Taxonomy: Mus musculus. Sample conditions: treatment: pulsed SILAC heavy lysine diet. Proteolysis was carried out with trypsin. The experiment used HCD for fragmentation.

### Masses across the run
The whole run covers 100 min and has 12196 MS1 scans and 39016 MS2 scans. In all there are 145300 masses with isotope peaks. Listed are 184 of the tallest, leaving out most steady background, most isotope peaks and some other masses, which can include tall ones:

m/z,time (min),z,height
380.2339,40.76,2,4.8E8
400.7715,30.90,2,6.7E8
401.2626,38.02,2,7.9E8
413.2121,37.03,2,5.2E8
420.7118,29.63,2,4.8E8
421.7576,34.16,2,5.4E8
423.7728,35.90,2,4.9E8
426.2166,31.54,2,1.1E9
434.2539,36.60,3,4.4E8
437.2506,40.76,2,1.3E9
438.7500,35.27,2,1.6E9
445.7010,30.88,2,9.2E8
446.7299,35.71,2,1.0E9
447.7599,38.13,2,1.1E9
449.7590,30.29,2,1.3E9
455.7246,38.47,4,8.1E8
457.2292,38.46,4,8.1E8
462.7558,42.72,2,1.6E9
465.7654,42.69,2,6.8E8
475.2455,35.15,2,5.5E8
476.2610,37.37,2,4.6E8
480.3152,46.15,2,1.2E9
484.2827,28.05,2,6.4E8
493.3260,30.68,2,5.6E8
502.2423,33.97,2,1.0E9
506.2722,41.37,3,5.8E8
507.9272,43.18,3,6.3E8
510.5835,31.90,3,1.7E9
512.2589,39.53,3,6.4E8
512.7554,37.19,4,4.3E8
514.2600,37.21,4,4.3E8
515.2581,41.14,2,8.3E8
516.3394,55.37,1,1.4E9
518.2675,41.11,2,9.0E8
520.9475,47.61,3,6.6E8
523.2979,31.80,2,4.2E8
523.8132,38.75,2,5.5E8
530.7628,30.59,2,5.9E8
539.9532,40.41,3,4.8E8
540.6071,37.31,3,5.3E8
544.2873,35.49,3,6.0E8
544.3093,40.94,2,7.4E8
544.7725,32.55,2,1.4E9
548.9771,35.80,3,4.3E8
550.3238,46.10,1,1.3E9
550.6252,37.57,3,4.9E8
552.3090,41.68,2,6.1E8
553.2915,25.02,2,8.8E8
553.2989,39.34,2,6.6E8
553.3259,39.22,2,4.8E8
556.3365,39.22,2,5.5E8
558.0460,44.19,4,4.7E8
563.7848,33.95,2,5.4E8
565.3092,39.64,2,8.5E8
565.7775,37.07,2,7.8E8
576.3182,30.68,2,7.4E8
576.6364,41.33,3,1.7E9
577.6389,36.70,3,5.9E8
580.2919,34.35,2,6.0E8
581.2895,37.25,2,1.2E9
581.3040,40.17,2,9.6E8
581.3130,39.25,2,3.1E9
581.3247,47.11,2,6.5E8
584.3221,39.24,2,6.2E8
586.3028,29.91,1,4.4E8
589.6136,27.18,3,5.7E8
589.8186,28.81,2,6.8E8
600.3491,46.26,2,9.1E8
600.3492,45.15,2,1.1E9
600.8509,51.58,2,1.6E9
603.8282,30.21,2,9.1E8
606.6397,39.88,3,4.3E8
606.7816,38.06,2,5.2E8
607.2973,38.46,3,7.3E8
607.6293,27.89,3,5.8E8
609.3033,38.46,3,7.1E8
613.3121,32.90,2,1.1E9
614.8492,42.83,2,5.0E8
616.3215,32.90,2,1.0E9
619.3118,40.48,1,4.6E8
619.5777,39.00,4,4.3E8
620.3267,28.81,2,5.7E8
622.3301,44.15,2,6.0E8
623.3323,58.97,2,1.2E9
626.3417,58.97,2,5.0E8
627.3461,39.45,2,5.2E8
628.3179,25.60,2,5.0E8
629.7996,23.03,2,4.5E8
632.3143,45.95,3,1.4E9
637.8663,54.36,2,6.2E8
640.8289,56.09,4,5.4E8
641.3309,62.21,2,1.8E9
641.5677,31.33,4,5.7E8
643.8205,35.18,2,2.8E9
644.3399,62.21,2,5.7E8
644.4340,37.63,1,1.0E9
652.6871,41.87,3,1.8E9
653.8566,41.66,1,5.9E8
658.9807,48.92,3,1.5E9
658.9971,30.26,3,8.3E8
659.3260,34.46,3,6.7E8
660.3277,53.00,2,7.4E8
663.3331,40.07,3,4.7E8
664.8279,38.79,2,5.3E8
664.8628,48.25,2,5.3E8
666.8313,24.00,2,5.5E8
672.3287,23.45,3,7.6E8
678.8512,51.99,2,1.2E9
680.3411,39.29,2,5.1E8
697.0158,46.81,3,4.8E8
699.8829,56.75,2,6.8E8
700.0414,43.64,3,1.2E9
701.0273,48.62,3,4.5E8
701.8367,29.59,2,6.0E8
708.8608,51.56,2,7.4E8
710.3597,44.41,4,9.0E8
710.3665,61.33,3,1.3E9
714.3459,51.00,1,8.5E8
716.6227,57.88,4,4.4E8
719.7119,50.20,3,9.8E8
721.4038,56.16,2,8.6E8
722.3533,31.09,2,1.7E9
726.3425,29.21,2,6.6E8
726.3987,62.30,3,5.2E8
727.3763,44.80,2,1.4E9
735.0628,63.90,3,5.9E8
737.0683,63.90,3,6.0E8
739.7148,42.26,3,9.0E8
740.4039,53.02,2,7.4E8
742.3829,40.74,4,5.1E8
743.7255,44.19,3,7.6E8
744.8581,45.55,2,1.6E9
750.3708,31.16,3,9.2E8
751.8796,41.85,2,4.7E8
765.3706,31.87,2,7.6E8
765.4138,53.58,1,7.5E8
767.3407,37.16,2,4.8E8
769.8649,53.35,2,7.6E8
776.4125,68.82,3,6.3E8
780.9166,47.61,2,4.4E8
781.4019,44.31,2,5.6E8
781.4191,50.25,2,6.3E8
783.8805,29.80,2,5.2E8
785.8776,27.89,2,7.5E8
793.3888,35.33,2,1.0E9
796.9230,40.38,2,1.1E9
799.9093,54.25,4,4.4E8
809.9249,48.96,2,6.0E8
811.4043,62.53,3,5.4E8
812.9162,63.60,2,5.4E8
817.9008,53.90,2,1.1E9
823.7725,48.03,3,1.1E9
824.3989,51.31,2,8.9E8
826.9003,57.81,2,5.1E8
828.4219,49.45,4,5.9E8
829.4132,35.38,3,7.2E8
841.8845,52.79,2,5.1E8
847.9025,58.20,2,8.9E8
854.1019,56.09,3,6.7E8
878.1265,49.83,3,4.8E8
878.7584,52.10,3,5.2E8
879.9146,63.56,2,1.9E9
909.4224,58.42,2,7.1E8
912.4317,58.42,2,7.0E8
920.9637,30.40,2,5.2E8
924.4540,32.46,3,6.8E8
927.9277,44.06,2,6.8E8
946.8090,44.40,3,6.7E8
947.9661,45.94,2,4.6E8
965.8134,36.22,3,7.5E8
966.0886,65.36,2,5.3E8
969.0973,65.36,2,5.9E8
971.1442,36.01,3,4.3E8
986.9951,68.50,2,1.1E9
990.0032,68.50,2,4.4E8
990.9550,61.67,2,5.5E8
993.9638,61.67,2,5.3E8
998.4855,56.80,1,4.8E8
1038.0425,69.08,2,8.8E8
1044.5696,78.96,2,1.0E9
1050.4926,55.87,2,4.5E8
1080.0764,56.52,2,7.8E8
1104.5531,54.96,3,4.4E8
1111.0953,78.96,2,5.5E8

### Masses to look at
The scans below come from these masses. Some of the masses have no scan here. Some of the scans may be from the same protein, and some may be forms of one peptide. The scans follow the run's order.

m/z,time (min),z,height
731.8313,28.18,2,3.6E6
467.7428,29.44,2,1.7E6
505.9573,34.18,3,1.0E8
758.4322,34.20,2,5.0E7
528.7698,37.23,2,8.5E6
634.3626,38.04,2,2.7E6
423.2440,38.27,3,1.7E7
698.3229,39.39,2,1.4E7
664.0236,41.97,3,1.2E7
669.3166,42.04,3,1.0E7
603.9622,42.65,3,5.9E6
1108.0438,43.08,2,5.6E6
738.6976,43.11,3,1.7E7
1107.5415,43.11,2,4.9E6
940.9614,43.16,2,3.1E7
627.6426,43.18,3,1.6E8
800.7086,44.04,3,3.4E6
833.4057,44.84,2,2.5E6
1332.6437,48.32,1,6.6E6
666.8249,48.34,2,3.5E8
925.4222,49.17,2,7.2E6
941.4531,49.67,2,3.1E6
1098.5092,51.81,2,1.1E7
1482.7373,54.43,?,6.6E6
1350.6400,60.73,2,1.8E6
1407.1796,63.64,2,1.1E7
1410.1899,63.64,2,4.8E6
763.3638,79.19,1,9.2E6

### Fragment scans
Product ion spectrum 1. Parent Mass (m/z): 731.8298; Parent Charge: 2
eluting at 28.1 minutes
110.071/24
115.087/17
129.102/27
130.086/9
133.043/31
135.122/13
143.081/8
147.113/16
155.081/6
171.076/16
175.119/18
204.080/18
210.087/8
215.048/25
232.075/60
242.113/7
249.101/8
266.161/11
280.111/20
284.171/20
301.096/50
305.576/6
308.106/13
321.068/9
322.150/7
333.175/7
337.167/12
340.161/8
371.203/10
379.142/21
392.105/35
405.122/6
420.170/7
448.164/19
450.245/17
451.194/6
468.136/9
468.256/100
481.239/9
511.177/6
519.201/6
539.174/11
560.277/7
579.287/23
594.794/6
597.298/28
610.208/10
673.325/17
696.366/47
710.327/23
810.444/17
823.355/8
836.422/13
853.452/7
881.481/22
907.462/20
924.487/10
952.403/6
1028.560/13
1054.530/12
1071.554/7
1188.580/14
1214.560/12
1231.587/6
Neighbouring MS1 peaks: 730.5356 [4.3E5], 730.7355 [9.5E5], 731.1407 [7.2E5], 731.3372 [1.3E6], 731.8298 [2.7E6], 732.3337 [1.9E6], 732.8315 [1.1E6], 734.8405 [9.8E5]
Annotation: y_1 = 147.11; y_2 = 284.17; y_3 = 371.20; y_4 = 468.26; y_5 = 597.30; y_6 = 696.37; y_7 = 853.45; y_8 = 924.49; y_9 = 1071.55; y_10 = 1231.59; b_2 = 232.08; b_3 = 392.11; b_4 = 539.17; b_5 = 610.21; y_1-18 = 129.10; y_1-17 = 130.09; y_2-18 = 266.16; y_4-18 = 450.25; y_5-18 = 579.29; y_7-17 = 836.42; y_8-17 = 907.46; y_9-17 = 1054.53; y_10-17 = 1214.56; a_2 = 204.08; a_4 = 511.18; internal C[Carbamidomethyl]F-28 = 280.11; internal C[Carbamidomethyl]F = 308.11; internal C[Carbamidomethyl]C[Carbamidomethyl] = 321.07; internal PSH = 322.15; internal C[Carbamidomethyl]FA = 379.14; internal EPSH = 451.19; internal C[Carbamidomethyl]C[Carbamidomethyl]F = 468.14; H immonium = 110.07; C(cam) immonium = 133.04
Leading candidate: AC[Carbamidomethyl]C[Carbamidomethyl]FAR[Deamidated]VEPSHK
Confidence: 0.90

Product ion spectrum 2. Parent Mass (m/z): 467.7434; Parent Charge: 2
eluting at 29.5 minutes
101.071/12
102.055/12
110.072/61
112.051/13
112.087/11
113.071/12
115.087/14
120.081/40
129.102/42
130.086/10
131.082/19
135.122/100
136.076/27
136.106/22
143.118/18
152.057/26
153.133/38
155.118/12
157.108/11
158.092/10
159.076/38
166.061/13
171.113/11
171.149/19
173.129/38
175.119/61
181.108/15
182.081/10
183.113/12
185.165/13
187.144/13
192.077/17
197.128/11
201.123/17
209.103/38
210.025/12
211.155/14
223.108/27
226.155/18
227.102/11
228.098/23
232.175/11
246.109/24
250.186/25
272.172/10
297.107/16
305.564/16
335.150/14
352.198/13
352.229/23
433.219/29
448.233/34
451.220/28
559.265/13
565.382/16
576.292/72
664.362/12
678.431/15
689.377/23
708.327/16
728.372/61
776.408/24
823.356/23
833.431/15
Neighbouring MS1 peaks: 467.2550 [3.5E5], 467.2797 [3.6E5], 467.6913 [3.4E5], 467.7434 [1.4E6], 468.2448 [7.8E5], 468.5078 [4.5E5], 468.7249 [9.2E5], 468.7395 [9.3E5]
Annotation: y_1 = 175.12; y_2 = 335.15; y_3 = 448.23; y_4 = 576.29; y_5 = 689.38; y_6 = 776.41; y_7 = 833.43; b_2 = 159.08; b_3 = 246.11; y_1-18 = 157.11; y_1-17 = 158.09; y_4-17 = 559.27; b_3-18 = 228.10; a_2 = 131.08; Q immonium = 101.07; R-17 immonium = 112.09
Leading candidate: TGSIQLC[Carbamidomethyl]R
Confidence: 0.99

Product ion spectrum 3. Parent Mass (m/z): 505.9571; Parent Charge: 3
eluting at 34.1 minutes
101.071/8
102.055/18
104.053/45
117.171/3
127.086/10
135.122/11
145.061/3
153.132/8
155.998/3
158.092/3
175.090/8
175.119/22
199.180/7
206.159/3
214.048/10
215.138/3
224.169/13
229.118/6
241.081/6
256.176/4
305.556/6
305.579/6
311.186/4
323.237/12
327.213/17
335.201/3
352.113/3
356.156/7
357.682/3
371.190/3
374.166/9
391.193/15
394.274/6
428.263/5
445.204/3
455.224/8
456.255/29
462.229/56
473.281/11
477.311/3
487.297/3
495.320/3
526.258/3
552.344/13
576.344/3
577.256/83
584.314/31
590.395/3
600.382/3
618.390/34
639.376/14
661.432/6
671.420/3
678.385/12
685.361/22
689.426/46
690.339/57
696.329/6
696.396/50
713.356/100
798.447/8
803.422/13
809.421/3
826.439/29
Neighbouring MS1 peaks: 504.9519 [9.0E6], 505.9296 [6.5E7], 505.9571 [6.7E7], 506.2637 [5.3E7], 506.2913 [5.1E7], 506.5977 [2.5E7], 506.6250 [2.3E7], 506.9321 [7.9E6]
Annotation: y_1 = 153.13; y_2 = 224.17; y_3 = 323.24; y_4 = 394.27; y_5 = 495.32; y_6 = 552.34; y_7 = 639.38; y_8 = 696.40; b_2 = 206.16; b_3 = 335.20; b_6 = 618.39; b_7 = 689.43; y_1-18 = 135.12; y_5-18 = 477.31; y_7-18^2 = 311.19; y_8-18 = 678.39; y_9-18 = 809.42; b_5-18 = 487.30; b_6-18 = 600.38; b_7-18 = 671.42; a_6 = 590.40; a_7 = 661.43; internal AEIG = 371.19; E immonium = 102.06; M immonium = 104.05
Leading candidate: K[Label:13C(6)]AEIGIAMGSGTAVAK[Label:13C(6)]
Confidence: 0.99

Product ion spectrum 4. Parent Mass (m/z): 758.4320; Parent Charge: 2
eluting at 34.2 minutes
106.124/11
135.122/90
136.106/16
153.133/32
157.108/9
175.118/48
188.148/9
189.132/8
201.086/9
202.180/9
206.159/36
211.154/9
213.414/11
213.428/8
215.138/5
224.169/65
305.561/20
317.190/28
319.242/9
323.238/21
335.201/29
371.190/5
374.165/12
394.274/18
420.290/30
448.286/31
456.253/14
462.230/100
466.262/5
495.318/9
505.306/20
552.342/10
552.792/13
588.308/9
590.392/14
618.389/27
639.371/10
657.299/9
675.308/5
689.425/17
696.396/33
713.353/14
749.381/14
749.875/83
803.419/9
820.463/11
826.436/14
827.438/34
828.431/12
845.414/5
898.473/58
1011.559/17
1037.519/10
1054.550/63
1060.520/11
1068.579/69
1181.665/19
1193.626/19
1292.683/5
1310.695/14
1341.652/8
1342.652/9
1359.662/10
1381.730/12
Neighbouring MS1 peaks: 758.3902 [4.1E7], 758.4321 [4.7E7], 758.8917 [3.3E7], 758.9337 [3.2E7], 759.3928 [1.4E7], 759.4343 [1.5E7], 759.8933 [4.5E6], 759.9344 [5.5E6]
Same neutral mass as scan 3, at another charge and at about the same time. Shared peaks include scan 3's y_1, y_2, y_3, y_4, y_5, y_6, y_7 and y_8.
Annotation: y_1 = 153.13; y_2 = 224.17; y_3 = 323.24; y_4 = 394.27; y_5 = 495.32; y_6 = 552.34; y_7 = 639.37; y_8 = 696.40; y_9 = 827.44; y_10 = 898.47; y_11 = 1011.56; y_12 = 1068.58; y_13 = 1181.67; y_14 = 1310.70; y_15 = 1381.73; b_2 = 206.16; b_3 = 335.20; b_4 = 448.29; b_5 = 505.31; b_6 = 618.39; b_7 = 689.43; b_8 = 820.46; b_13 = 1193.63; b_14 = 1292.68; y_1-18 = 135.12; y_1-17 = 136.11; b_2-18 = 188.15; b_2-17 = 189.13; b_3-18 = 317.19; b_12-18^2 = 552.79; b_13-18^2 = 588.31; a_4 = 420.29; a_6 = 590.39; internal AE = 201.09; internal AEIG = 371.19
Leading candidate: K[Label:13C(6)]AEIGIAMGSGTAVAK[Label:13C(6)]
Confidence: 0.99

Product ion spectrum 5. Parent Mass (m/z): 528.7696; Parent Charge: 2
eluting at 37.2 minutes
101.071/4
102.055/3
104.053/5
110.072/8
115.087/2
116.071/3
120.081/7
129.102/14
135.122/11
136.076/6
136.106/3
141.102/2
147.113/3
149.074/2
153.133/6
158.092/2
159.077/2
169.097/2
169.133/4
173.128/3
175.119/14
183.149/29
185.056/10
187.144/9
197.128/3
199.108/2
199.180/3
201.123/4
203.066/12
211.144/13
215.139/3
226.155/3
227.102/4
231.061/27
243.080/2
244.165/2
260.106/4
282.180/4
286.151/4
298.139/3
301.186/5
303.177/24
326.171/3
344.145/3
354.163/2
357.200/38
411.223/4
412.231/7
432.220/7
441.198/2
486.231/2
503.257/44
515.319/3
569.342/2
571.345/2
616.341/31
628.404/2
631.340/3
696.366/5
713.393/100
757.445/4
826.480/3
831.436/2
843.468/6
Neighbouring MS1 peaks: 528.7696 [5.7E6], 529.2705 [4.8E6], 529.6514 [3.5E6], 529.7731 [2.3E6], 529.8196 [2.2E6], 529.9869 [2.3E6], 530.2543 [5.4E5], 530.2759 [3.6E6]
Annotation: y_1 = 175.12; y_2 = 303.18; y_3 = 432.22; y_4 = 503.26; y_5 = 616.34; y_6 = 713.39; y_6^2 = 357.20; y_7 = 826.48; b_2 = 231.06; b_3 = 344.15; b_4 = 441.20; y_1-17 = 158.09; y_2-17 = 286.15; y_4-17 = 486.23; y_6-17 = 696.37; a_2 = 203.07; internal LP-28 = 183.15; internal LP = 211.14; internal PLA = 282.18; internal DLP = 326.17; internal PLAE = 411.22; Q immonium = 101.07; E immonium = 102.06
Leading candidate: DDLPLAEQR
Confidence: 0.99

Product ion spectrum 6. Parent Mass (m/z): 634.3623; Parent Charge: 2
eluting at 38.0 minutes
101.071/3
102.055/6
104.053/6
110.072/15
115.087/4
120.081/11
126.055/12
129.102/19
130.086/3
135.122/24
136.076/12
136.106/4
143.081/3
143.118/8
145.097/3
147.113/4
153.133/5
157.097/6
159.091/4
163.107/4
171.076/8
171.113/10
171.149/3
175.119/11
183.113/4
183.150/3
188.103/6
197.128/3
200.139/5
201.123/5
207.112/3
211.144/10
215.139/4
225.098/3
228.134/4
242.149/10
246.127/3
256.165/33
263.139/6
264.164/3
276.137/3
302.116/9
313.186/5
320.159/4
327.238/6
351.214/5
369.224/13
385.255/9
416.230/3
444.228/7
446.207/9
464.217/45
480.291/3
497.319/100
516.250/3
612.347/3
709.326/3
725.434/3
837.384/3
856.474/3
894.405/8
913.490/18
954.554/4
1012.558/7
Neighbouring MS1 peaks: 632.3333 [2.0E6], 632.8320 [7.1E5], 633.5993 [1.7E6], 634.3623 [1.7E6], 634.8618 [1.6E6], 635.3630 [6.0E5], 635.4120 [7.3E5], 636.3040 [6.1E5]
Annotation: y_1 = 147.11; y_4 = 497.32; y_5 = 612.35; y_6 = 725.43; y_7 = 856.47; y_8 = 913.49; y_9 = 1012.56; b_2 = 157.10; b_3 = 256.17; y_1-17 = 130.09; y_4-17 = 480.29; a_2 = 129.10; internal GVVG = 313.19; internal PPR = 351.21; M immonium = 104.05
Leading candidate: VGVVGMLDPPRK
Confidence: 0.99

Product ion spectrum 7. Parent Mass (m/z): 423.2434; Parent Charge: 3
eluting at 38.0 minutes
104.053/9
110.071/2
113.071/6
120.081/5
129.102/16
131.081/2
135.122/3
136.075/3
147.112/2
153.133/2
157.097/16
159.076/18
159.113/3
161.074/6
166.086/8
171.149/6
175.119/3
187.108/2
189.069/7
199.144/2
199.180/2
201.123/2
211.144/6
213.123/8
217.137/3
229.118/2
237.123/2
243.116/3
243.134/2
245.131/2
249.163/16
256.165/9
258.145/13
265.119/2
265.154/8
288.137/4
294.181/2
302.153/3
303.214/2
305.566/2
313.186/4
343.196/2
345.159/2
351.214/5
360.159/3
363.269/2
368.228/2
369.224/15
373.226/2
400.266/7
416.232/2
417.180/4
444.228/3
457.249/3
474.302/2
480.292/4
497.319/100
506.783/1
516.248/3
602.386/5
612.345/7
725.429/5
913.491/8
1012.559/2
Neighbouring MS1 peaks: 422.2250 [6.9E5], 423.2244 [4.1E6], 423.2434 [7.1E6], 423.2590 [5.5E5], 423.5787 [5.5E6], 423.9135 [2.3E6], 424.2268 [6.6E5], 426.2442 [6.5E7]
The same neutral mass as scan 6, at another charge and at about the same time. Recurring here: that scan's b_2, b_3, y_1, y_4, y_5, y_6, y_8 and y_9.
Annotation: y_1 = 147.11; y_2 = 303.21; y_3 = 400.27; y_4 = 497.32; y_4^2 = 249.16; y_5 = 612.35; y_6 = 725.43; y_8 = 913.49; y_8^2 = 457.25; y_9 = 1012.56; y_9^2 = 506.78; b_2 = 157.10; b_3 = 256.17; y_4-17 = 480.29; a_2 = 129.10; internal GM-28 = 161.07; internal VV-28 = 171.15; internal GM = 189.07; internal VV = 199.14; internal LD-28 = 201.12; internal ML-28 = 217.14; internal LD = 229.12; internal ML = 245.13; internal VGM = 288.14; internal GML = 302.15; internal GVVG = 313.19; internal PPR = 351.21; internal MLD = 360.16; internal GMLD = 417.18; M immonium = 104.05
Leading candidate: VGVVGMLDPPRK
Confidence: 0.99

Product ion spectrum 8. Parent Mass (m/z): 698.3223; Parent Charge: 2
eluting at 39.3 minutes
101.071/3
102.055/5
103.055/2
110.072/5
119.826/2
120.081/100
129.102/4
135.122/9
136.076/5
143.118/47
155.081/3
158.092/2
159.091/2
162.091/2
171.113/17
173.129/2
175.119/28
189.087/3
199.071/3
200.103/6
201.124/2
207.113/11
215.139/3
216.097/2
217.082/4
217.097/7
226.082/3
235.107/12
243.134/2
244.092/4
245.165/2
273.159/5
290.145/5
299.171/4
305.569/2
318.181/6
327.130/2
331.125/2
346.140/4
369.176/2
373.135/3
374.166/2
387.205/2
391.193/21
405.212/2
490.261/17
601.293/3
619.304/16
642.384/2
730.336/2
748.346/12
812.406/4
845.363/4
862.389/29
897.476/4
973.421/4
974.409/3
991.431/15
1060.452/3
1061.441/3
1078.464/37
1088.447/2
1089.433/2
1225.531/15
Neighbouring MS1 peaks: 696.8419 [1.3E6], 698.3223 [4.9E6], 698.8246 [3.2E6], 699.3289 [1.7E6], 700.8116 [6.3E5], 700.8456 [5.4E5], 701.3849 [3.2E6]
Annotation: y_1 = 175.12; y_2 = 290.15; y_3 = 391.19; y_4 = 490.26; y_5 = 619.30; y_6 = 748.35; y_7 = 862.39; y_8 = 991.43; y_9 = 1078.46; y_10 = 1225.53; b_2 = 171.11; b_3 = 318.18; b_4 = 405.21; y_1-17 = 158.09; y_3-17 = 374.17; y_5-18 = 601.29; y_6-18 = 730.34; y_7-17 = 845.36; y_8-18 = 973.42; y_8-17 = 974.41; y_9-18 = 1060.45; y_9-17 = 1061.44; b_4-18 = 387.21; a_2 = 143.12; internal VT-28 = 173.13; internal SE-28 = 189.09; internal SE-18 = 199.07; internal VT = 201.12; internal FS-28 = 207.11; internal EN-28 = 216.10; internal SE = 217.08; internal FS-18 = 217.10; internal EN-18 = 226.08; internal FS = 235.11; internal EN = 244.09; internal SEN = 331.13; internal ENE = 373.14; E immonium = 102.06; F immonium = 120.08
Leading candidate: GIFSENEEVTDR
Confidence: 0.99

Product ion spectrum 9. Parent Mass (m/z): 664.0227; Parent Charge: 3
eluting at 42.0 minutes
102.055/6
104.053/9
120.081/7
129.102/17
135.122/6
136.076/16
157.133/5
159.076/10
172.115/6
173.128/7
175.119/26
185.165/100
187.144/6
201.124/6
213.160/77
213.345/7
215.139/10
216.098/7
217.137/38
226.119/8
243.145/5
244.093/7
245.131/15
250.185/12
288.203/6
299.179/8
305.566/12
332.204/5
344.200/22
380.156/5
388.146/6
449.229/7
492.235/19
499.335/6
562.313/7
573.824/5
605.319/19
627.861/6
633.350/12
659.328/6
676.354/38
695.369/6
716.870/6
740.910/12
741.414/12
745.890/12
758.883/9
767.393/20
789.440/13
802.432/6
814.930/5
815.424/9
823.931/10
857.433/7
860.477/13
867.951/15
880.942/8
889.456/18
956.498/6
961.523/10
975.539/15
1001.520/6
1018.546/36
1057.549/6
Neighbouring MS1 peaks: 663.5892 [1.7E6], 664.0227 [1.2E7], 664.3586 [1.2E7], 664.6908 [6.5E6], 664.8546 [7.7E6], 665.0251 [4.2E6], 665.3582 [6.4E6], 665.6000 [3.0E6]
Annotation: y_1 = 175.12; y_2 = 332.20; y_3 = 492.24; y_4 = 605.32; y_5 = 676.35; y_6 = 789.44; y_7 = 860.48; y_8 = 961.52; y_9 = 1018.55; y_10^2 = 573.82; y_13^2 = 716.87; y_14^2 = 767.39; y_15^2 = 823.93; y_16^2 = 889.46; b_2 = 213.16; b_3 = 344.20; y_5-17 = 659.33; y_9-17 = 1001.52; y_14-17^2 = 758.88; y_15-18^2 = 814.93; y_15-17^2 = 815.42; y_16-17^2 = 880.94; b_15-18^2 = 740.91; a_2 = 185.17; internal TG = 159.08; internal IT-28 = 187.14; internal IT = 215.14; internal IM-28 = 217.14; internal NK = 243.15; internal IM = 245.13; internal TGDN = 388.15; M immonium = 104.05; b_15-18^2 iso1 = 741.41
Leading candidate: VIMITGDNKGTAIAIC[Carbamidomethyl]R[Deamidated]R
Confidence: 0.85

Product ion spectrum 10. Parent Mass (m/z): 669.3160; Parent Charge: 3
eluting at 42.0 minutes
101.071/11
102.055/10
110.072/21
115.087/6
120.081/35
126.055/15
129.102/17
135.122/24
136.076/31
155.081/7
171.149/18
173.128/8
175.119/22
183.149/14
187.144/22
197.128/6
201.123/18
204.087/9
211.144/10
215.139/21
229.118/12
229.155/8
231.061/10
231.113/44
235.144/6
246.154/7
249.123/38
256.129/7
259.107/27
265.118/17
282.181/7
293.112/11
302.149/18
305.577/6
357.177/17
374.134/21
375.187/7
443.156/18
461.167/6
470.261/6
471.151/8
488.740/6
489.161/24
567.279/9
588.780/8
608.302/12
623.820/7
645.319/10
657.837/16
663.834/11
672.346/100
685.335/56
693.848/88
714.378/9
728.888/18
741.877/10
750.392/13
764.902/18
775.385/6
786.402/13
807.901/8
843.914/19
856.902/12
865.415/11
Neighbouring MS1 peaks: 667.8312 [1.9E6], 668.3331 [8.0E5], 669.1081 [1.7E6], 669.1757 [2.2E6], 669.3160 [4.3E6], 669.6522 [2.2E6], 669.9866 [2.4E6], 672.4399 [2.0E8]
Annotation: y_1 = 175.12; y_7^2 = 488.74; y_9^2 = 588.78; y_10^2 = 645.32; y_11^2 = 693.85; y_12^2 = 750.39; y_13^2 = 807.90; y_14^2 = 865.42; y_11-17^2 = 685.34; y_12-17^2 = 741.88; y_14-17^2 = 856.90; b_2-18 = 259.11; b_3-18 = 374.13; b_4-18 = 489.16; a_1 = 102.06; a_2 = 249.12; internal PLA = 282.18; Q immonium = 101.07; F immonium = 120.08
Leading candidate: EFDDLPLAEQR[Deamidated]EAC[Carbamidomethyl]RR
Confidence: 0.65
Not ruled out: EFDDLPLAEQREAC[Carbamidomethyl]R[Deamidated]R [0.30]

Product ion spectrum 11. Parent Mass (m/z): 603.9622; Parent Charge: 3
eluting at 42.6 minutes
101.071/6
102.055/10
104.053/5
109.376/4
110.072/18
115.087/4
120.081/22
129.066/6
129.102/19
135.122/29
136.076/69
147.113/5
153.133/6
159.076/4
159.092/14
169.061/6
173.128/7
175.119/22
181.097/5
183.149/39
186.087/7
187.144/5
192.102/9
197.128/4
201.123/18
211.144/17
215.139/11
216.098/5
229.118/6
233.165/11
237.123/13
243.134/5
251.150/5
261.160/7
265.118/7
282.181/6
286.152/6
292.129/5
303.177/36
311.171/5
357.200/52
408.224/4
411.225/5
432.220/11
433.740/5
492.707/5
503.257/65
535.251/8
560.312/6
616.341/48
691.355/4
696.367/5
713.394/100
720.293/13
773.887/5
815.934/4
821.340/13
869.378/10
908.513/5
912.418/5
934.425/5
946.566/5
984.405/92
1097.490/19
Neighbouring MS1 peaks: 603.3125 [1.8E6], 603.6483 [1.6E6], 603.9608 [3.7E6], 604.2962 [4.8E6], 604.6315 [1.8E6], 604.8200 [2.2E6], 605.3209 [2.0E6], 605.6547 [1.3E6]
Relative to scan 5, this peptide measures about 753.34 Da heavier. Recurring here: scan 5's y_1, y_2, y_3, y_4, y_5, y_6 and y_6^2. Moved by the same mass: scan 5's b_2 to 984.41 (b_8 here), b_3 to 1097.49 (b_9 here).
Annotation: y_1 = 175.12; y_2 = 303.18; y_3 = 432.22; y_4 = 503.26; y_5 = 616.34; y_6 = 713.39; y_6^2 = 357.20; b_2 = 265.12; b_7 = 869.38; b_8 = 984.41; b_8^2 = 492.71; b_9 = 1097.49; y_2-17 = 286.15; y_6-17 = 696.37; a_2 = 237.12; internal TG = 159.08; internal LP-28 = 183.15; internal DL-28 = 201.12; internal LP = 211.14; internal DL = 229.12; internal PLA = 282.18; internal PLAE = 411.23; Q immonium = 101.07; E immonium = 102.06; F immonium = 120.08; Y immonium = 136.08
Leading candidate: YTGREFDDLPLAEQR
Confidence: 0.99

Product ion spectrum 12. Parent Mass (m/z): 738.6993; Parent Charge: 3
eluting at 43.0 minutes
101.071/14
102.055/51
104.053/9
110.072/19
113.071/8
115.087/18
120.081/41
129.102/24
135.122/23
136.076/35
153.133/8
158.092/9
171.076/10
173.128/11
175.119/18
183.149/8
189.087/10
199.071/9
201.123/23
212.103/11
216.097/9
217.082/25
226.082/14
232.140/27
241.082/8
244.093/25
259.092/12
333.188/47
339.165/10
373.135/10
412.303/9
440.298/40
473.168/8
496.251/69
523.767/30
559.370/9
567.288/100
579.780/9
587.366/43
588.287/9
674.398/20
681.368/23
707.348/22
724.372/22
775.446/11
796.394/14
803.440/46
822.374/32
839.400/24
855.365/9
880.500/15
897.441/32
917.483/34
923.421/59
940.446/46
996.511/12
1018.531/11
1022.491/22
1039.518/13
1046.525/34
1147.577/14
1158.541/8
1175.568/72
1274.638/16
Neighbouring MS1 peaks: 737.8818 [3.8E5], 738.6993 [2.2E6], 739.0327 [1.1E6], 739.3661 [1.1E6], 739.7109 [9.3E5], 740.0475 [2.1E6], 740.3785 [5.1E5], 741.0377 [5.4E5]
Annotation: y_1 = 175.12; y_2 = 232.14; y_3 = 333.19; y_4 = 496.25; y_5 = 567.29; y_6 = 724.37; y_7 = 839.40; y_8 = 940.45; y_9 = 1039.52; b_4 = 440.30; b_5 = 587.37; b_6 = 674.40; b_7 = 803.44; b_8 = 917.48; b_9 = 1046.53; b_9^2 = 523.77; b_10 = 1175.57; b_10^2 = 588.29; b_11 = 1274.64; y_1-17 = 158.09; y_6-17 = 707.35; y_7-17 = 822.37; y_8-17 = 923.42; y_9-17 = 1022.49; b_10-17 = 1158.54; b_10-17^2 = 579.78; a_4 = 412.30; a_5 = 559.37; a_7 = 775.45; a_9 = 1018.53; a_10 = 1147.58; internal VT-28 = 173.13; internal SE-28 = 189.09; internal SE-18 = 199.07; internal VT = 201.12; internal EN-28 = 216.10; internal SE = 217.08; internal EN-18 = 226.08; internal EE-18 = 241.08; internal EN = 244.09; internal EE = 259.09; internal ENE = 373.14; E immonium = 102.06; F immonium = 120.08; Y immonium = 136.08
Leading candidate: RIGIFSENEEVTDR[Deamidated]AYTGR
Confidence: 0.90

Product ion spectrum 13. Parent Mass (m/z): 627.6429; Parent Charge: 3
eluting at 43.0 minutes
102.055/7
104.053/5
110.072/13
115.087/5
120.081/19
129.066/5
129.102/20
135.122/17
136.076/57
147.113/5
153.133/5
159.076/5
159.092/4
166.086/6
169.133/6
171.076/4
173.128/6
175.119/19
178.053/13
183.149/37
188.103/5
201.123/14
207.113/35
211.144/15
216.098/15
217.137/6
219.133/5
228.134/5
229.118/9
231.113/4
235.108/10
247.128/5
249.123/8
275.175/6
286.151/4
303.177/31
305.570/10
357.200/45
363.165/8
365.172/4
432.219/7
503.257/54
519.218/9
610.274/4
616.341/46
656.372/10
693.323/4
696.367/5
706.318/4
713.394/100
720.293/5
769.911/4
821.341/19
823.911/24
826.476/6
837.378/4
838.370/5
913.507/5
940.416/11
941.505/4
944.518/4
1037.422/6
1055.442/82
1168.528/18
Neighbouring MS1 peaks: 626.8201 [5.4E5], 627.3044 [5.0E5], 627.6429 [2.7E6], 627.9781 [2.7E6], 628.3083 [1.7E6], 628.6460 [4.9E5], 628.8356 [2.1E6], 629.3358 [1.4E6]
Relative to scan 11, this peptide measures about 71.04 Da heavier. Shared peaks include scan 11's y_1, y_2, y_3, y_4, y_5, y_6 and y_6^2. Shifted by that mass: scan 11's b_7 to 940.42 (b_8 here), b_8 to 1055.44 (b_9 here), b_9 to 1168.53 (b_10 here).
Annotation: y_1 = 175.12; y_2 = 303.18; y_3 = 432.22; y_4 = 503.26; y_5 = 616.34; y_6 = 713.39; y_6^2 = 357.20; y_7 = 826.48; y_8 = 941.51; y_14^2 = 823.91; b_2 = 235.11; b_8 = 940.42; b_9 = 1055.44; b_10 = 1168.53; y_2-17 = 286.15; y_6-17 = 696.37; b_9-18 = 1037.42; b_9-18^2 = 519.22; a_2 = 207.11; internal TG = 159.08; internal LP-28 = 183.15; internal DL-28 = 201.12; internal LP = 211.14; internal DL = 229.12; E immonium = 102.06; F immonium = 120.08; Y immonium = 136.08
Leading candidate: AYTGREFDDLPLAEQR
Confidence: 0.99

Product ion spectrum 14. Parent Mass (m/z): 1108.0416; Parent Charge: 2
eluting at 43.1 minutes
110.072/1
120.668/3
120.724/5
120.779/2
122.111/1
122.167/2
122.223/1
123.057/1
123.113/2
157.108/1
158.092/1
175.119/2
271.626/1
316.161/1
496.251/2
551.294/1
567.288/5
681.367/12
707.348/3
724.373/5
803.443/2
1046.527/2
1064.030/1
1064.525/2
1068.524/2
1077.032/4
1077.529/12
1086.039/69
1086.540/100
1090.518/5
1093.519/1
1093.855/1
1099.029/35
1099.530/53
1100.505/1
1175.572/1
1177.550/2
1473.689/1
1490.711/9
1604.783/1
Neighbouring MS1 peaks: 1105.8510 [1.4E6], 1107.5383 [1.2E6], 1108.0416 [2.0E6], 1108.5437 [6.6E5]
Annotation: y_1 = 175.12; y_4 = 496.25; y_5 = 567.29; b_7 = 803.44; b_9 = 1046.53; b_10 = 1175.57; b_13 = 1490.71; y_1-18 = 157.11; y_1-17 = 158.09; y_3-17 = 316.16; b_13-17 = 1473.69
Leading candidate: RIGIFSENEEVTDRAYTGR via the M+2 peak
Confidence: 0.90

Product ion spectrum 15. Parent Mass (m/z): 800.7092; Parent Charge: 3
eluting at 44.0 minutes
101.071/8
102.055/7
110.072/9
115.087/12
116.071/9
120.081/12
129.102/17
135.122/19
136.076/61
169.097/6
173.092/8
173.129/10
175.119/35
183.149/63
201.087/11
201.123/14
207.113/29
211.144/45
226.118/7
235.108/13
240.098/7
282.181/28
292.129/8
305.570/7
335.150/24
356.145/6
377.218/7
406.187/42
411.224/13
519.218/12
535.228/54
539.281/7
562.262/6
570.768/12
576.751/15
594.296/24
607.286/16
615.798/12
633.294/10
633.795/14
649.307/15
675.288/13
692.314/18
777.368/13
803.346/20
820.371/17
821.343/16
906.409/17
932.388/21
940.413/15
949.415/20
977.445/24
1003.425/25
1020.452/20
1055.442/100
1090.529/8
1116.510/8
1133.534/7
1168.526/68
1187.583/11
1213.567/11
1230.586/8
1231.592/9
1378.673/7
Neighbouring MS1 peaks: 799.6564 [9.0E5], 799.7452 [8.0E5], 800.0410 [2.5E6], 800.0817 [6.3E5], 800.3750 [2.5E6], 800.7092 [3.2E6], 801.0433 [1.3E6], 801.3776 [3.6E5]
Annotation: y_1 = 175.12; y_2 = 335.15; y_3 = 406.19; y_4 = 535.23; y_6 = 820.37; y_7 = 949.42; y_8 = 1020.45; y_9 = 1133.53; y_10 = 1230.59; y_10^2 = 615.80; b_2 = 235.11; b_8 = 940.41; b_9 = 1055.44; b_10 = 1168.53; b_11^2 = 633.29; b_12 = 1378.67; y_6-17 = 803.35; y_7-17 = 932.39; y_8-17 = 1003.43; y_9-17 = 1116.51; y_10-17 = 1213.57; y_10-17^2 = 607.29; b_9-18^2 = 519.22; a_2 = 207.11; internal AE-28 = 173.09; internal LP-28 = 183.15; internal AE = 201.09; internal LP = 211.14; internal PLA = 282.18; internal PLAE = 411.22; E immonium = 102.06; F immonium = 120.08; Y immonium = 136.08; b_11^2 iso1 = 633.80; y_10 iso1 = 1231.59
Leading candidate: AYTGREFDDLPLAEQ[Deamidated]REAC[Carbamidomethyl]R via the M+2 peak
Confidence: 0.90

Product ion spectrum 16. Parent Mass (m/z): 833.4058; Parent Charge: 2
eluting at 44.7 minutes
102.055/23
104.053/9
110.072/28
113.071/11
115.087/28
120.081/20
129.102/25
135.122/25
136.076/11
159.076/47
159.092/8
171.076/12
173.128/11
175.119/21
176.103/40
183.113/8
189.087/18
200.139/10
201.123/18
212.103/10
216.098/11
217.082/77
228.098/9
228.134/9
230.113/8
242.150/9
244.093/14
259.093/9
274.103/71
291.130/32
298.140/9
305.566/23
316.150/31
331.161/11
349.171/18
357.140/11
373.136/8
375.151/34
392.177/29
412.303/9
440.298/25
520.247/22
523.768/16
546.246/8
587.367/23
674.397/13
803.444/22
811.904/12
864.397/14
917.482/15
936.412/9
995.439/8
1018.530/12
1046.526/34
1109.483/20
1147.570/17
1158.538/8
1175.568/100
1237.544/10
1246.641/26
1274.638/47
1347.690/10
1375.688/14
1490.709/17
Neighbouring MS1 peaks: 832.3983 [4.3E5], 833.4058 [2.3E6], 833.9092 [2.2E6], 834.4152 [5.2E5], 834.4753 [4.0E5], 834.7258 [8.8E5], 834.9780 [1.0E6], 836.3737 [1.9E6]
Compared with scan 12, the neutral mass is about 548.28 Da lighter. The peaks in common include scan 12's b_5, b_6, b_7, b_8, b_9, b_9^2, b_10 and b_11. Shifted by that mass: that scan's y_7 to 291.13 (y_2 here), y_8 to 392.18 (y_3 here).
Annotation: y_1 = 176.10; y_2 = 291.13; y_3 = 392.18; b_4 = 440.30; b_5 = 587.37; b_6 = 674.40; b_7 = 803.44; b_8 = 917.48; b_9 = 1046.53; b_9^2 = 523.77; b_10 = 1175.57; b_11 = 1274.64; b_12 = 1375.69; b_13 = 1490.71; y_1-17 = 159.08; y_2-17 = 274.10; y_3-17 = 375.15; b_10-17 = 1158.54; a_4 = 412.30; a_9 = 1018.53; a_10 = 1147.57; a_11 = 1246.64; a_12 = 1347.69; internal VT-28 = 173.13; internal VT-18 = 183.11; internal SE-28 = 189.09; internal VT = 201.12; internal EN-28 = 216.10; internal SE = 217.08; internal EN = 244.09; internal EE = 259.09; internal VTD-18 = 298.14; internal VTD = 316.15; internal ENE = 373.14; E immonium = 102.06; F immonium = 120.08
Leading candidate: RIGIFSENEEVTDR[Deamidated]
Confidence: 0.90

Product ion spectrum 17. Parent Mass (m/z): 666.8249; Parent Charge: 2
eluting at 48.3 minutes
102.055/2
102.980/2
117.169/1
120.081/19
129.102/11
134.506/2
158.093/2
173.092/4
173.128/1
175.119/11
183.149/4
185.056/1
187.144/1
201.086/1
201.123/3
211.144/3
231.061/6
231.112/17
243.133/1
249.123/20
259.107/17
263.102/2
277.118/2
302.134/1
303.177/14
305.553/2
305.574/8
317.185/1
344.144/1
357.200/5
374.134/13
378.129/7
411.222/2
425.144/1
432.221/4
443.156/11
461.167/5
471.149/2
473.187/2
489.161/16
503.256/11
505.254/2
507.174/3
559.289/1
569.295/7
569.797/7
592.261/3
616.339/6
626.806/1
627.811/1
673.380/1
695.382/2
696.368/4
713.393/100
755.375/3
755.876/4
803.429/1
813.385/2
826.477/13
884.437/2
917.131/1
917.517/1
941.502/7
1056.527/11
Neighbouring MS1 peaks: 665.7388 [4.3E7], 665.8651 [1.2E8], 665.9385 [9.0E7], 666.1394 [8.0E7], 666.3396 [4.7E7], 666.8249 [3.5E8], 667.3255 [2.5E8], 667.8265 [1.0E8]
Compared with scan 5, the neutral mass is about 276.11 Da heavier. Shared peaks include that scan's y_1, y_2, y_3, y_4, y_5, y_6, y_6^2 and y_7. Shifted by that mass: scan 5's b_2 to 507.17 (b_4 here).
Annotation: y_1 = 175.12; y_2 = 303.18; y_3 = 432.22; y_4 = 503.26; y_5 = 616.34; y_6 = 713.39; y_6^2 = 357.20; y_7 = 826.48; y_8 = 941.50; y_9 = 1056.53; b_2 = 277.12; b_4 = 507.17; y_1-17 = 158.09; y_6-18 = 695.38; y_6-17 = 696.37; b_2-18 = 259.11; b_3-18 = 374.13; b_4-18 = 489.16; a_1 = 102.06; a_2 = 249.12; internal AE-28 = 173.09; internal LP-28 = 183.15; internal AE = 201.09; internal LP = 211.14; internal DD = 231.06; internal FD = 263.10; internal DDL = 344.14; internal FDD = 378.13; internal PLAE = 411.22; F immonium = 120.08
Leading candidate: EFDDLPLAEQR
Confidence: 0.99

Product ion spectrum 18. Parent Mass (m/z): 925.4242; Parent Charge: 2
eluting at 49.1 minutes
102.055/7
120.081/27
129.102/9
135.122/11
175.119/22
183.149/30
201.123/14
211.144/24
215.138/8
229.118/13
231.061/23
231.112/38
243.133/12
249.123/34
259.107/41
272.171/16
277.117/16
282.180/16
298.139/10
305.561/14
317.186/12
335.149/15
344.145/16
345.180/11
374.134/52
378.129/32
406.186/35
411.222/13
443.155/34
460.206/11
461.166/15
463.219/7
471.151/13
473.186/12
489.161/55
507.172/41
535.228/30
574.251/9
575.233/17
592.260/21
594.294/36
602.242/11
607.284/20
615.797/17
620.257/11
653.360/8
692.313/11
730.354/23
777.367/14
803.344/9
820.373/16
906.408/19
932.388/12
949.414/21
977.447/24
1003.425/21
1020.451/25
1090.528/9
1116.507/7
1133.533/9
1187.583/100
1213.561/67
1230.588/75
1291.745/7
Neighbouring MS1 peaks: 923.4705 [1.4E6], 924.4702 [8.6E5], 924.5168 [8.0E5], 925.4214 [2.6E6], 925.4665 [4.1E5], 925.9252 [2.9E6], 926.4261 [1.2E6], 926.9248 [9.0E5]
Against scan 17, the neutral mass is about 517.20 Da heavier. The peaks in common include scan 17's b_2, b_4 and y_1. Shifted by that mass: that scan's y_2 to 820.37 (y_6 here), y_3 to 949.41 (y_7 here), y_4 to 1020.45 (y_8 here), y_5 to 1133.53 (y_9 here), y_6 to 1230.59 (y_10 here).
Annotation: y_1 = 175.12; y_2 = 335.15; y_3 = 406.19; y_4 = 535.23; y_5 = 692.31; y_6 = 820.37; y_7 = 949.41; y_8 = 1020.45; y_9 = 1133.53; y_10 = 1230.59; y_10^2 = 615.80; b_2 = 277.12; b_4 = 507.17; b_5 = 620.26; y_6-17 = 803.34; y_7-17 = 932.39; y_8-17 = 1003.43; y_9-17 = 1116.51; y_10-17 = 1213.56; y_10-17^2 = 607.28; b_2-18 = 259.11; b_3-18 = 374.13; b_4-18 = 489.16; b_5-18 = 602.24; a_1 = 102.06; a_2 = 249.12; a_5 = 592.26; internal LP-28 = 183.15; internal DL-28 = 201.12; internal LP = 211.14; internal DL = 229.12; internal DD = 231.06; internal PLA = 282.18; internal DDL = 344.15; internal FDD = 378.13; internal PLAE = 411.22; F immonium = 120.08
Leading candidate: EFDDLPLAEQR[Deamidated]EAC[Carbamidomethyl]R
Confidence: 0.90

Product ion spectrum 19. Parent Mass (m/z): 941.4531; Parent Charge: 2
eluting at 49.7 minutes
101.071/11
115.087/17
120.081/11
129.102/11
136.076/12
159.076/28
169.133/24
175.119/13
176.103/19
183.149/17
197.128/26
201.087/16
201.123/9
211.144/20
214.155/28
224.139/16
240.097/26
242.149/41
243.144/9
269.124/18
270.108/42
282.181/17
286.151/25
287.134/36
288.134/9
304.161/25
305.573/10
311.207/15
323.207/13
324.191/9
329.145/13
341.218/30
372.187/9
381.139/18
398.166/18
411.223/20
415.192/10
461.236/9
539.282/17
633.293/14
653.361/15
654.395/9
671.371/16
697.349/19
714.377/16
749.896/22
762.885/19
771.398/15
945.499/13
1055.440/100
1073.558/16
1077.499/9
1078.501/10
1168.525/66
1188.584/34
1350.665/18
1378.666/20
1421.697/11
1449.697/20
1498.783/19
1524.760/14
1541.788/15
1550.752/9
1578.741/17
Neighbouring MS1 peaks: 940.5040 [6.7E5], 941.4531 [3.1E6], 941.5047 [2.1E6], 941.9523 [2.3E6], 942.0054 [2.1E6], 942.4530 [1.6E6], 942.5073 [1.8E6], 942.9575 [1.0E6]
Annotation: y_1 = 176.10; y_2 = 304.16; y_6 = 714.38; b_9 = 1055.44; b_10 = 1168.53; b_11^2 = 633.29; b_12 = 1378.67; b_13 = 1449.70; b_14 = 1578.74; y_1-17 = 159.08; y_2-18 = 286.15; y_2-17 = 287.13; y_3-18 = 415.19; y_6-17 = 697.35; a_12 = 1350.67; a_13 = 1421.70; a_14 = 1550.75; internal PLA = 282.18; internal AEQ = 329.15; internal PLAE = 411.22; internal PLAEQ = 539.28; Q immonium = 101.07; F immonium = 120.08; Y immonium = 136.08
Leading candidate: AYTGREFDDLPLAEQR[Deamidated]
Confidence: 0.40

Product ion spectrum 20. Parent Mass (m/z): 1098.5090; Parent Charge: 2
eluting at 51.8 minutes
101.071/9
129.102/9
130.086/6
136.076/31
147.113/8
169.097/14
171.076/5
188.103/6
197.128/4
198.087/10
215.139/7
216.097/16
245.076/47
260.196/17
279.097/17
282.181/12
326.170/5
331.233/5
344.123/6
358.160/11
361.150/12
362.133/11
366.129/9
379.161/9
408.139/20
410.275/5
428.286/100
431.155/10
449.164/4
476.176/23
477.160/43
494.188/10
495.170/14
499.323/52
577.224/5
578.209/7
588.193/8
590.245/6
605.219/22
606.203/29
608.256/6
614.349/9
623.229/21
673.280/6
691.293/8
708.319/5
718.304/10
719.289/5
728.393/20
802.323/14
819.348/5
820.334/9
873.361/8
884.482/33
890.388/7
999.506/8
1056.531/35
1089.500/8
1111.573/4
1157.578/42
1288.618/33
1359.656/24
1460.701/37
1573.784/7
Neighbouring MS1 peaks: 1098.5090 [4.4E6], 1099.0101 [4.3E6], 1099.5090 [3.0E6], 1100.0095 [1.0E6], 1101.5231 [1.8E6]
Annotation: y_1 = 147.11; y_2 = 260.20; y_3 = 331.23; y_4 = 428.29; y_5 = 499.32; y_6 = 614.35; y_7 = 728.39; y_9 = 884.48; y_10 = 999.51; y_11 = 1056.53; y_12 = 1157.58; y_13 = 1288.62; y_14 = 1359.66; y_15 = 1460.70; y_16 = 1573.78; b_2 = 216.10; b_3 = 379.16; b_4 = 494.19; b_5 = 623.23; y_1-18 = 129.10; y_1-17 = 130.09; y_4-18 = 410.28; b_2-18 = 198.09; b_3-18 = 361.15; b_3-17 = 362.13; b_4-18 = 476.18; b_4-17 = 477.16; b_5-18 = 605.22; b_5-17 = 606.20; b_6-18 = 718.30; b_6-17 = 719.29; b_7-18 = 819.35; b_7-17 = 820.33; b_8-18 = 890.39; a_1 = 101.07; a_2 = 188.10; precursor-18^2 = 1089.50; internal AP = 169.10; internal IT-18 = 197.13; internal IT = 215.14; internal DE = 245.08; internal YD = 279.10; internal PAL = 282.18; internal DEI = 358.16; internal SYD = 366.13; internal YDE = 408.14; internal SYDE = 495.17; Y immonium = 136.08
Leading candidate: QSYDEITAMTGDGVNDAPALK
Confidence: 0.99

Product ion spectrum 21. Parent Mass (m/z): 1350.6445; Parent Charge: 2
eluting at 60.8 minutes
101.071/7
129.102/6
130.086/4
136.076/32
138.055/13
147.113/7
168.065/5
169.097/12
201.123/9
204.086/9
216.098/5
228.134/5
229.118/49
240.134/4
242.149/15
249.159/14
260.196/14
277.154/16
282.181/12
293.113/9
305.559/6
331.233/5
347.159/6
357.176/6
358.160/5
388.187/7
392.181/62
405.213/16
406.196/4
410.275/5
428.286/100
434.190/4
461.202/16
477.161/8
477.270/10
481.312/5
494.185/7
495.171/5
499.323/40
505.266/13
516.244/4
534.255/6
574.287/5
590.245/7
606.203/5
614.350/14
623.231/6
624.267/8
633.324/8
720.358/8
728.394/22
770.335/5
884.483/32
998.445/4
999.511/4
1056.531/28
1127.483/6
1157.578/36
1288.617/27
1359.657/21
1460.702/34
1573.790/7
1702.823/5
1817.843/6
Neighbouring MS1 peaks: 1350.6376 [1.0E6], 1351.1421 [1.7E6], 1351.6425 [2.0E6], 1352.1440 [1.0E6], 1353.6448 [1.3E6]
Compared with scan 20, this peptide measures about 504.27 Da heavier. Recurring here: scan 20's y_9, y_10, y_11, y_12, y_13, y_14, y_15 and y_16. Shifted by that mass: that scan's b_2 to 720.36 (b_6 here), b_4 to 998.45 (b_8 here), b_5 to 1127.48 (b_9 here).
Annotation: y_1 = 147.11; y_2 = 260.20; y_3 = 331.23; y_4 = 428.29; y_5 = 499.32; y_6 = 614.35; y_7 = 728.39; y_9 = 884.48; y_10 = 999.51; y_11 = 1056.53; y_12 = 1157.58; y_13 = 1288.62; y_14 = 1359.66; y_15 = 1460.70; y_16 = 1573.79; y_17 = 1702.82; y_18 = 1817.84; b_2 = 229.12; b_3 = 392.18; b_4 = 505.27; b_5 = 633.32; b_6 = 720.36; b_8 = 998.45; b_9 = 1127.48; y_1-18 = 129.10; y_1-17 = 130.09; y_4-18 = 410.28; a_2 = 201.12; a_4 = 477.27; internal AP = 169.10; internal QS = 216.10; internal APA = 240.13; internal LQ = 242.15; internal YL-28 = 249.16; internal YL = 277.15; internal PAL = 282.18; internal EY = 293.11; internal DEI = 358.16; internal EYL-18 = 388.19; internal YLQ = 405.21; internal EYL = 406.20; internal QSYD = 494.19; internal SYDE = 495.17; internal EYLQ = 534.26; Q immonium = 101.07; Y immonium = 136.08
Leading candidate: VEYLQSYDEITAMTGDGVNDAPALK
Confidence: 0.99

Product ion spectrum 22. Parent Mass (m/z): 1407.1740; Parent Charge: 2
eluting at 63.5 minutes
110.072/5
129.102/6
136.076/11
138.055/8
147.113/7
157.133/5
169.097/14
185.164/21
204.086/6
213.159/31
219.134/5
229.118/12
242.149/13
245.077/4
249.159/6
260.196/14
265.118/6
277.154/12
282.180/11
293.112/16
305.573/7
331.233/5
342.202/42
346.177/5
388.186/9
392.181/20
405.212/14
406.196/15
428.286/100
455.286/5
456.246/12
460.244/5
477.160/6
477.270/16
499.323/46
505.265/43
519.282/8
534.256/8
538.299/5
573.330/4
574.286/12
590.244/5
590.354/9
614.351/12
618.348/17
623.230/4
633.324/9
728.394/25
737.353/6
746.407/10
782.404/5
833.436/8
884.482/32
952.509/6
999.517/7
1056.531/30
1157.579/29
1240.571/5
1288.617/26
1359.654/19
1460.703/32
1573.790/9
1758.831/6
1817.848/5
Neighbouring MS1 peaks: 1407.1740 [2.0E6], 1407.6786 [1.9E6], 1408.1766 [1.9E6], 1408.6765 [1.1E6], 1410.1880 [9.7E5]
Against scan 21, the neutral mass is about 113.06 Da heavier. Recurring here: scan 21's y_10, y_11, y_12, y_13, y_14, y_15, y_16 and y_18.
Annotation: y_1 = 147.11; y_2 = 260.20; y_3 = 331.23; y_4 = 428.29; y_5 = 499.32; y_6 = 614.35; y_7 = 728.39; y_9 = 884.48; y_10 = 999.52; y_11 = 1056.53; y_12 = 1157.58; y_13 = 1288.62; y_14 = 1359.65; y_15 = 1460.70; y_16 = 1573.79; y_18 = 1817.85; b_2 = 213.16; b_3 = 342.20; b_4 = 505.27; b_5 = 618.35; b_6 = 746.41; b_7 = 833.44; b_10 = 1240.57; y_1-18 = 129.10; a_2 = 185.16; a_4 = 477.27; a_5 = 590.35; internal AP = 169.10; internal VE = 229.12; internal LQ = 242.15; internal DE = 245.08; internal YL-28 = 249.16; internal EY-28 = 265.12; internal YL = 277.15; internal PAL = 282.18; internal EY = 293.11; internal EYL-18 = 388.19; internal VEY = 392.18; internal YLQ = 405.21; internal EYL = 406.20; internal EYLQ = 534.26; Y immonium = 136.08
Leading candidate: IVEYLQSYDEITAMTGDGVNDAPALK
Confidence: 0.90

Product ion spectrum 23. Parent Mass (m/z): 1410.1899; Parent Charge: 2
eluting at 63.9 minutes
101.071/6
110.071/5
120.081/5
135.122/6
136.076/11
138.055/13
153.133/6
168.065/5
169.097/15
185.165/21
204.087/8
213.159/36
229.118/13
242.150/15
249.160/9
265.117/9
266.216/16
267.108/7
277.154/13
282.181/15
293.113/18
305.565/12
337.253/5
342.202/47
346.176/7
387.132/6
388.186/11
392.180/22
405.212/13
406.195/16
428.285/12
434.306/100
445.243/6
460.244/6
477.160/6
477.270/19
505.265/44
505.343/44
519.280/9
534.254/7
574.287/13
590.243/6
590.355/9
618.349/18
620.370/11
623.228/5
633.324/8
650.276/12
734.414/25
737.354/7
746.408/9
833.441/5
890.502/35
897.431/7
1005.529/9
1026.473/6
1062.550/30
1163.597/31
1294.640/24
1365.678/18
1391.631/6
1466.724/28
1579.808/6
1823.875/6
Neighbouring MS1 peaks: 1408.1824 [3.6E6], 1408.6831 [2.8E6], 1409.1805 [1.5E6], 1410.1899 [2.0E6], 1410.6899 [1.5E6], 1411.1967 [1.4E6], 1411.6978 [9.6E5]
Relative to scan 22, the neutral mass is about 6.03 Da heavier. Recurring here: scan 22's b_2, b_3, b_4, b_5, b_6 and b_7. Moved by the same mass: that scan's y_4 to 434.31, y_5 to 505.34, y_6 to 620.37, y_7 to 734.41, y_9 to 890.50.
Annotation: y_1 = 153.13; y_2 = 266.22; y_3 = 337.25; y_4 = 434.31; y_5 = 505.34; y_6 = 620.37; y_7 = 734.41; y_9 = 890.50; y_10 = 1005.53; y_11 = 1062.55; y_12 = 1163.60; y_13 = 1294.64; y_14 = 1365.68; y_15 = 1466.72; y_16 = 1579.81; y_18 = 1823.88; b_2 = 213.16; b_3 = 342.20; b_4 = 505.27; b_5 = 618.35; b_6 = 746.41; b_7 = 833.44; y_1-18 = 135.12; a_2 = 185.17; a_4 = 477.27; a_5 = 590.36; internal AP = 169.10; internal VE = 229.12; internal LQ = 242.15; internal YL-28 = 249.16; internal EY-28 = 265.12; internal YL = 277.15; internal PAL = 282.18; internal EY = 293.11; internal EYL-18 = 388.19; internal VEY = 392.18; internal YLQ = 405.21; internal EYL = 406.20; internal EYLQ = 534.25; Q immonium = 101.07; Y immonium = 136.08
Leading candidate: IVEYLQSYDEITAMTGDGVNDAPALK[Label:13C(6)]
Confidence: 0.99

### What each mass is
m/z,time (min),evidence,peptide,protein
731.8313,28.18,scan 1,AC[Carbamidomethyl]C[Carbamidomethyl]FAR[Deamidated]VEPSHK,Atp2a1
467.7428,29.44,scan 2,TGSIQLC[Carbamidomethyl]R,Atp2a1
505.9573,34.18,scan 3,K[Label:13C(6)]AEIGIAMGSGTAVAK[Label:13C(6)],Atp2a1 (or a close relative)
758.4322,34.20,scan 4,K[Label:13C(6)]AEIGIAMGSGTAVAK[Label:13C(6)],Atp2a1 (or a close relative)
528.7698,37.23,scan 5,DDLPLAEQR,Atp2a1
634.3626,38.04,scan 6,VGVVGMLDPPRK,Atp2a1
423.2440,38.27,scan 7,VGVVGMLDPPRK,Atp2a1
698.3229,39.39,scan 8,GIFSENEEVTDR,Atp2a1
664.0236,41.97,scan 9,VIMITGDNKGTAIAIC[Carbamidomethyl]R[Deamidated]R,Atp2a1
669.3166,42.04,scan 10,EFDDLPLAEQR[Deamidated]EAC[Carbamidomethyl]RR (site uncertain),Atp2a1
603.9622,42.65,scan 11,YTGREFDDLPLAEQR,Atp2a1
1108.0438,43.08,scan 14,RIGIFSENEEVTDRAYTGR via the M+2 peak,Atp2a1
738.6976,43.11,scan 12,RIGIFSENEEVTDR[Deamidated]AYTGR,Atp2a1
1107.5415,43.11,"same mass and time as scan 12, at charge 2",RIGIFSENEEVTDR[Deamidated]AYTGR,Atp2a1
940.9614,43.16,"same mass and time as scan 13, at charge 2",AYTGREFDDLPLAEQR,Atp2a1
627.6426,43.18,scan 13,AYTGREFDDLPLAEQR,Atp2a1
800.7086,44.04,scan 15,AYTGREFDDLPLAEQ[Deamidated]REAC[Carbamidomethyl]R via the M+2 peak,Atp2a1
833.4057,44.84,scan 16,RIGIFSENEEVTDR[Deamidated],Atp2a1
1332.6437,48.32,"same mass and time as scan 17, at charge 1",EFDDLPLAEQR,Atp2a1
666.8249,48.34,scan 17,EFDDLPLAEQR,Atp2a1
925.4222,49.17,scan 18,EFDDLPLAEQR[Deamidated]EAC[Carbamidomethyl]R,Atp2a1
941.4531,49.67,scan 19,AYTGREFDDLPLAEQR[Deamidated] (only a guess),"Atp2a1, if the peptide is right"
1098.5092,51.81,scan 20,QSYDEITAMTGDGVNDAPALK,Atp2a1
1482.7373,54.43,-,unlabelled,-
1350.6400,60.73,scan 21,VEYLQSYDEITAMTGDGVNDAPALK,Atp2a1
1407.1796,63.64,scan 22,IVEYLQSYDEITAMTGDGVNDAPALK,Atp2a1
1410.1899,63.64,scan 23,IVEYLQSYDEITAMTGDGVNDAPALK[Label:13C(6)],Atp2a1
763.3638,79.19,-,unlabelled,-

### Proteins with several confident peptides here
- Scans 1, 2, 3, 4, 5, 6, 7, 8, 9, 10, 11, 12, 13, 14, 15, 16, 17, 18, 20, 21, 22 and 23: 18 peptides of Sarcoplasmic/endoplasmic reticulum calcium ATPase 1 (Atp2a1, Q8R429). These scans cover residues 594-605, 608-615, 621-684 and 687-728 of its 994 residues. 1 of the peptides could also come from a close relative. Scan 19 may belong here too.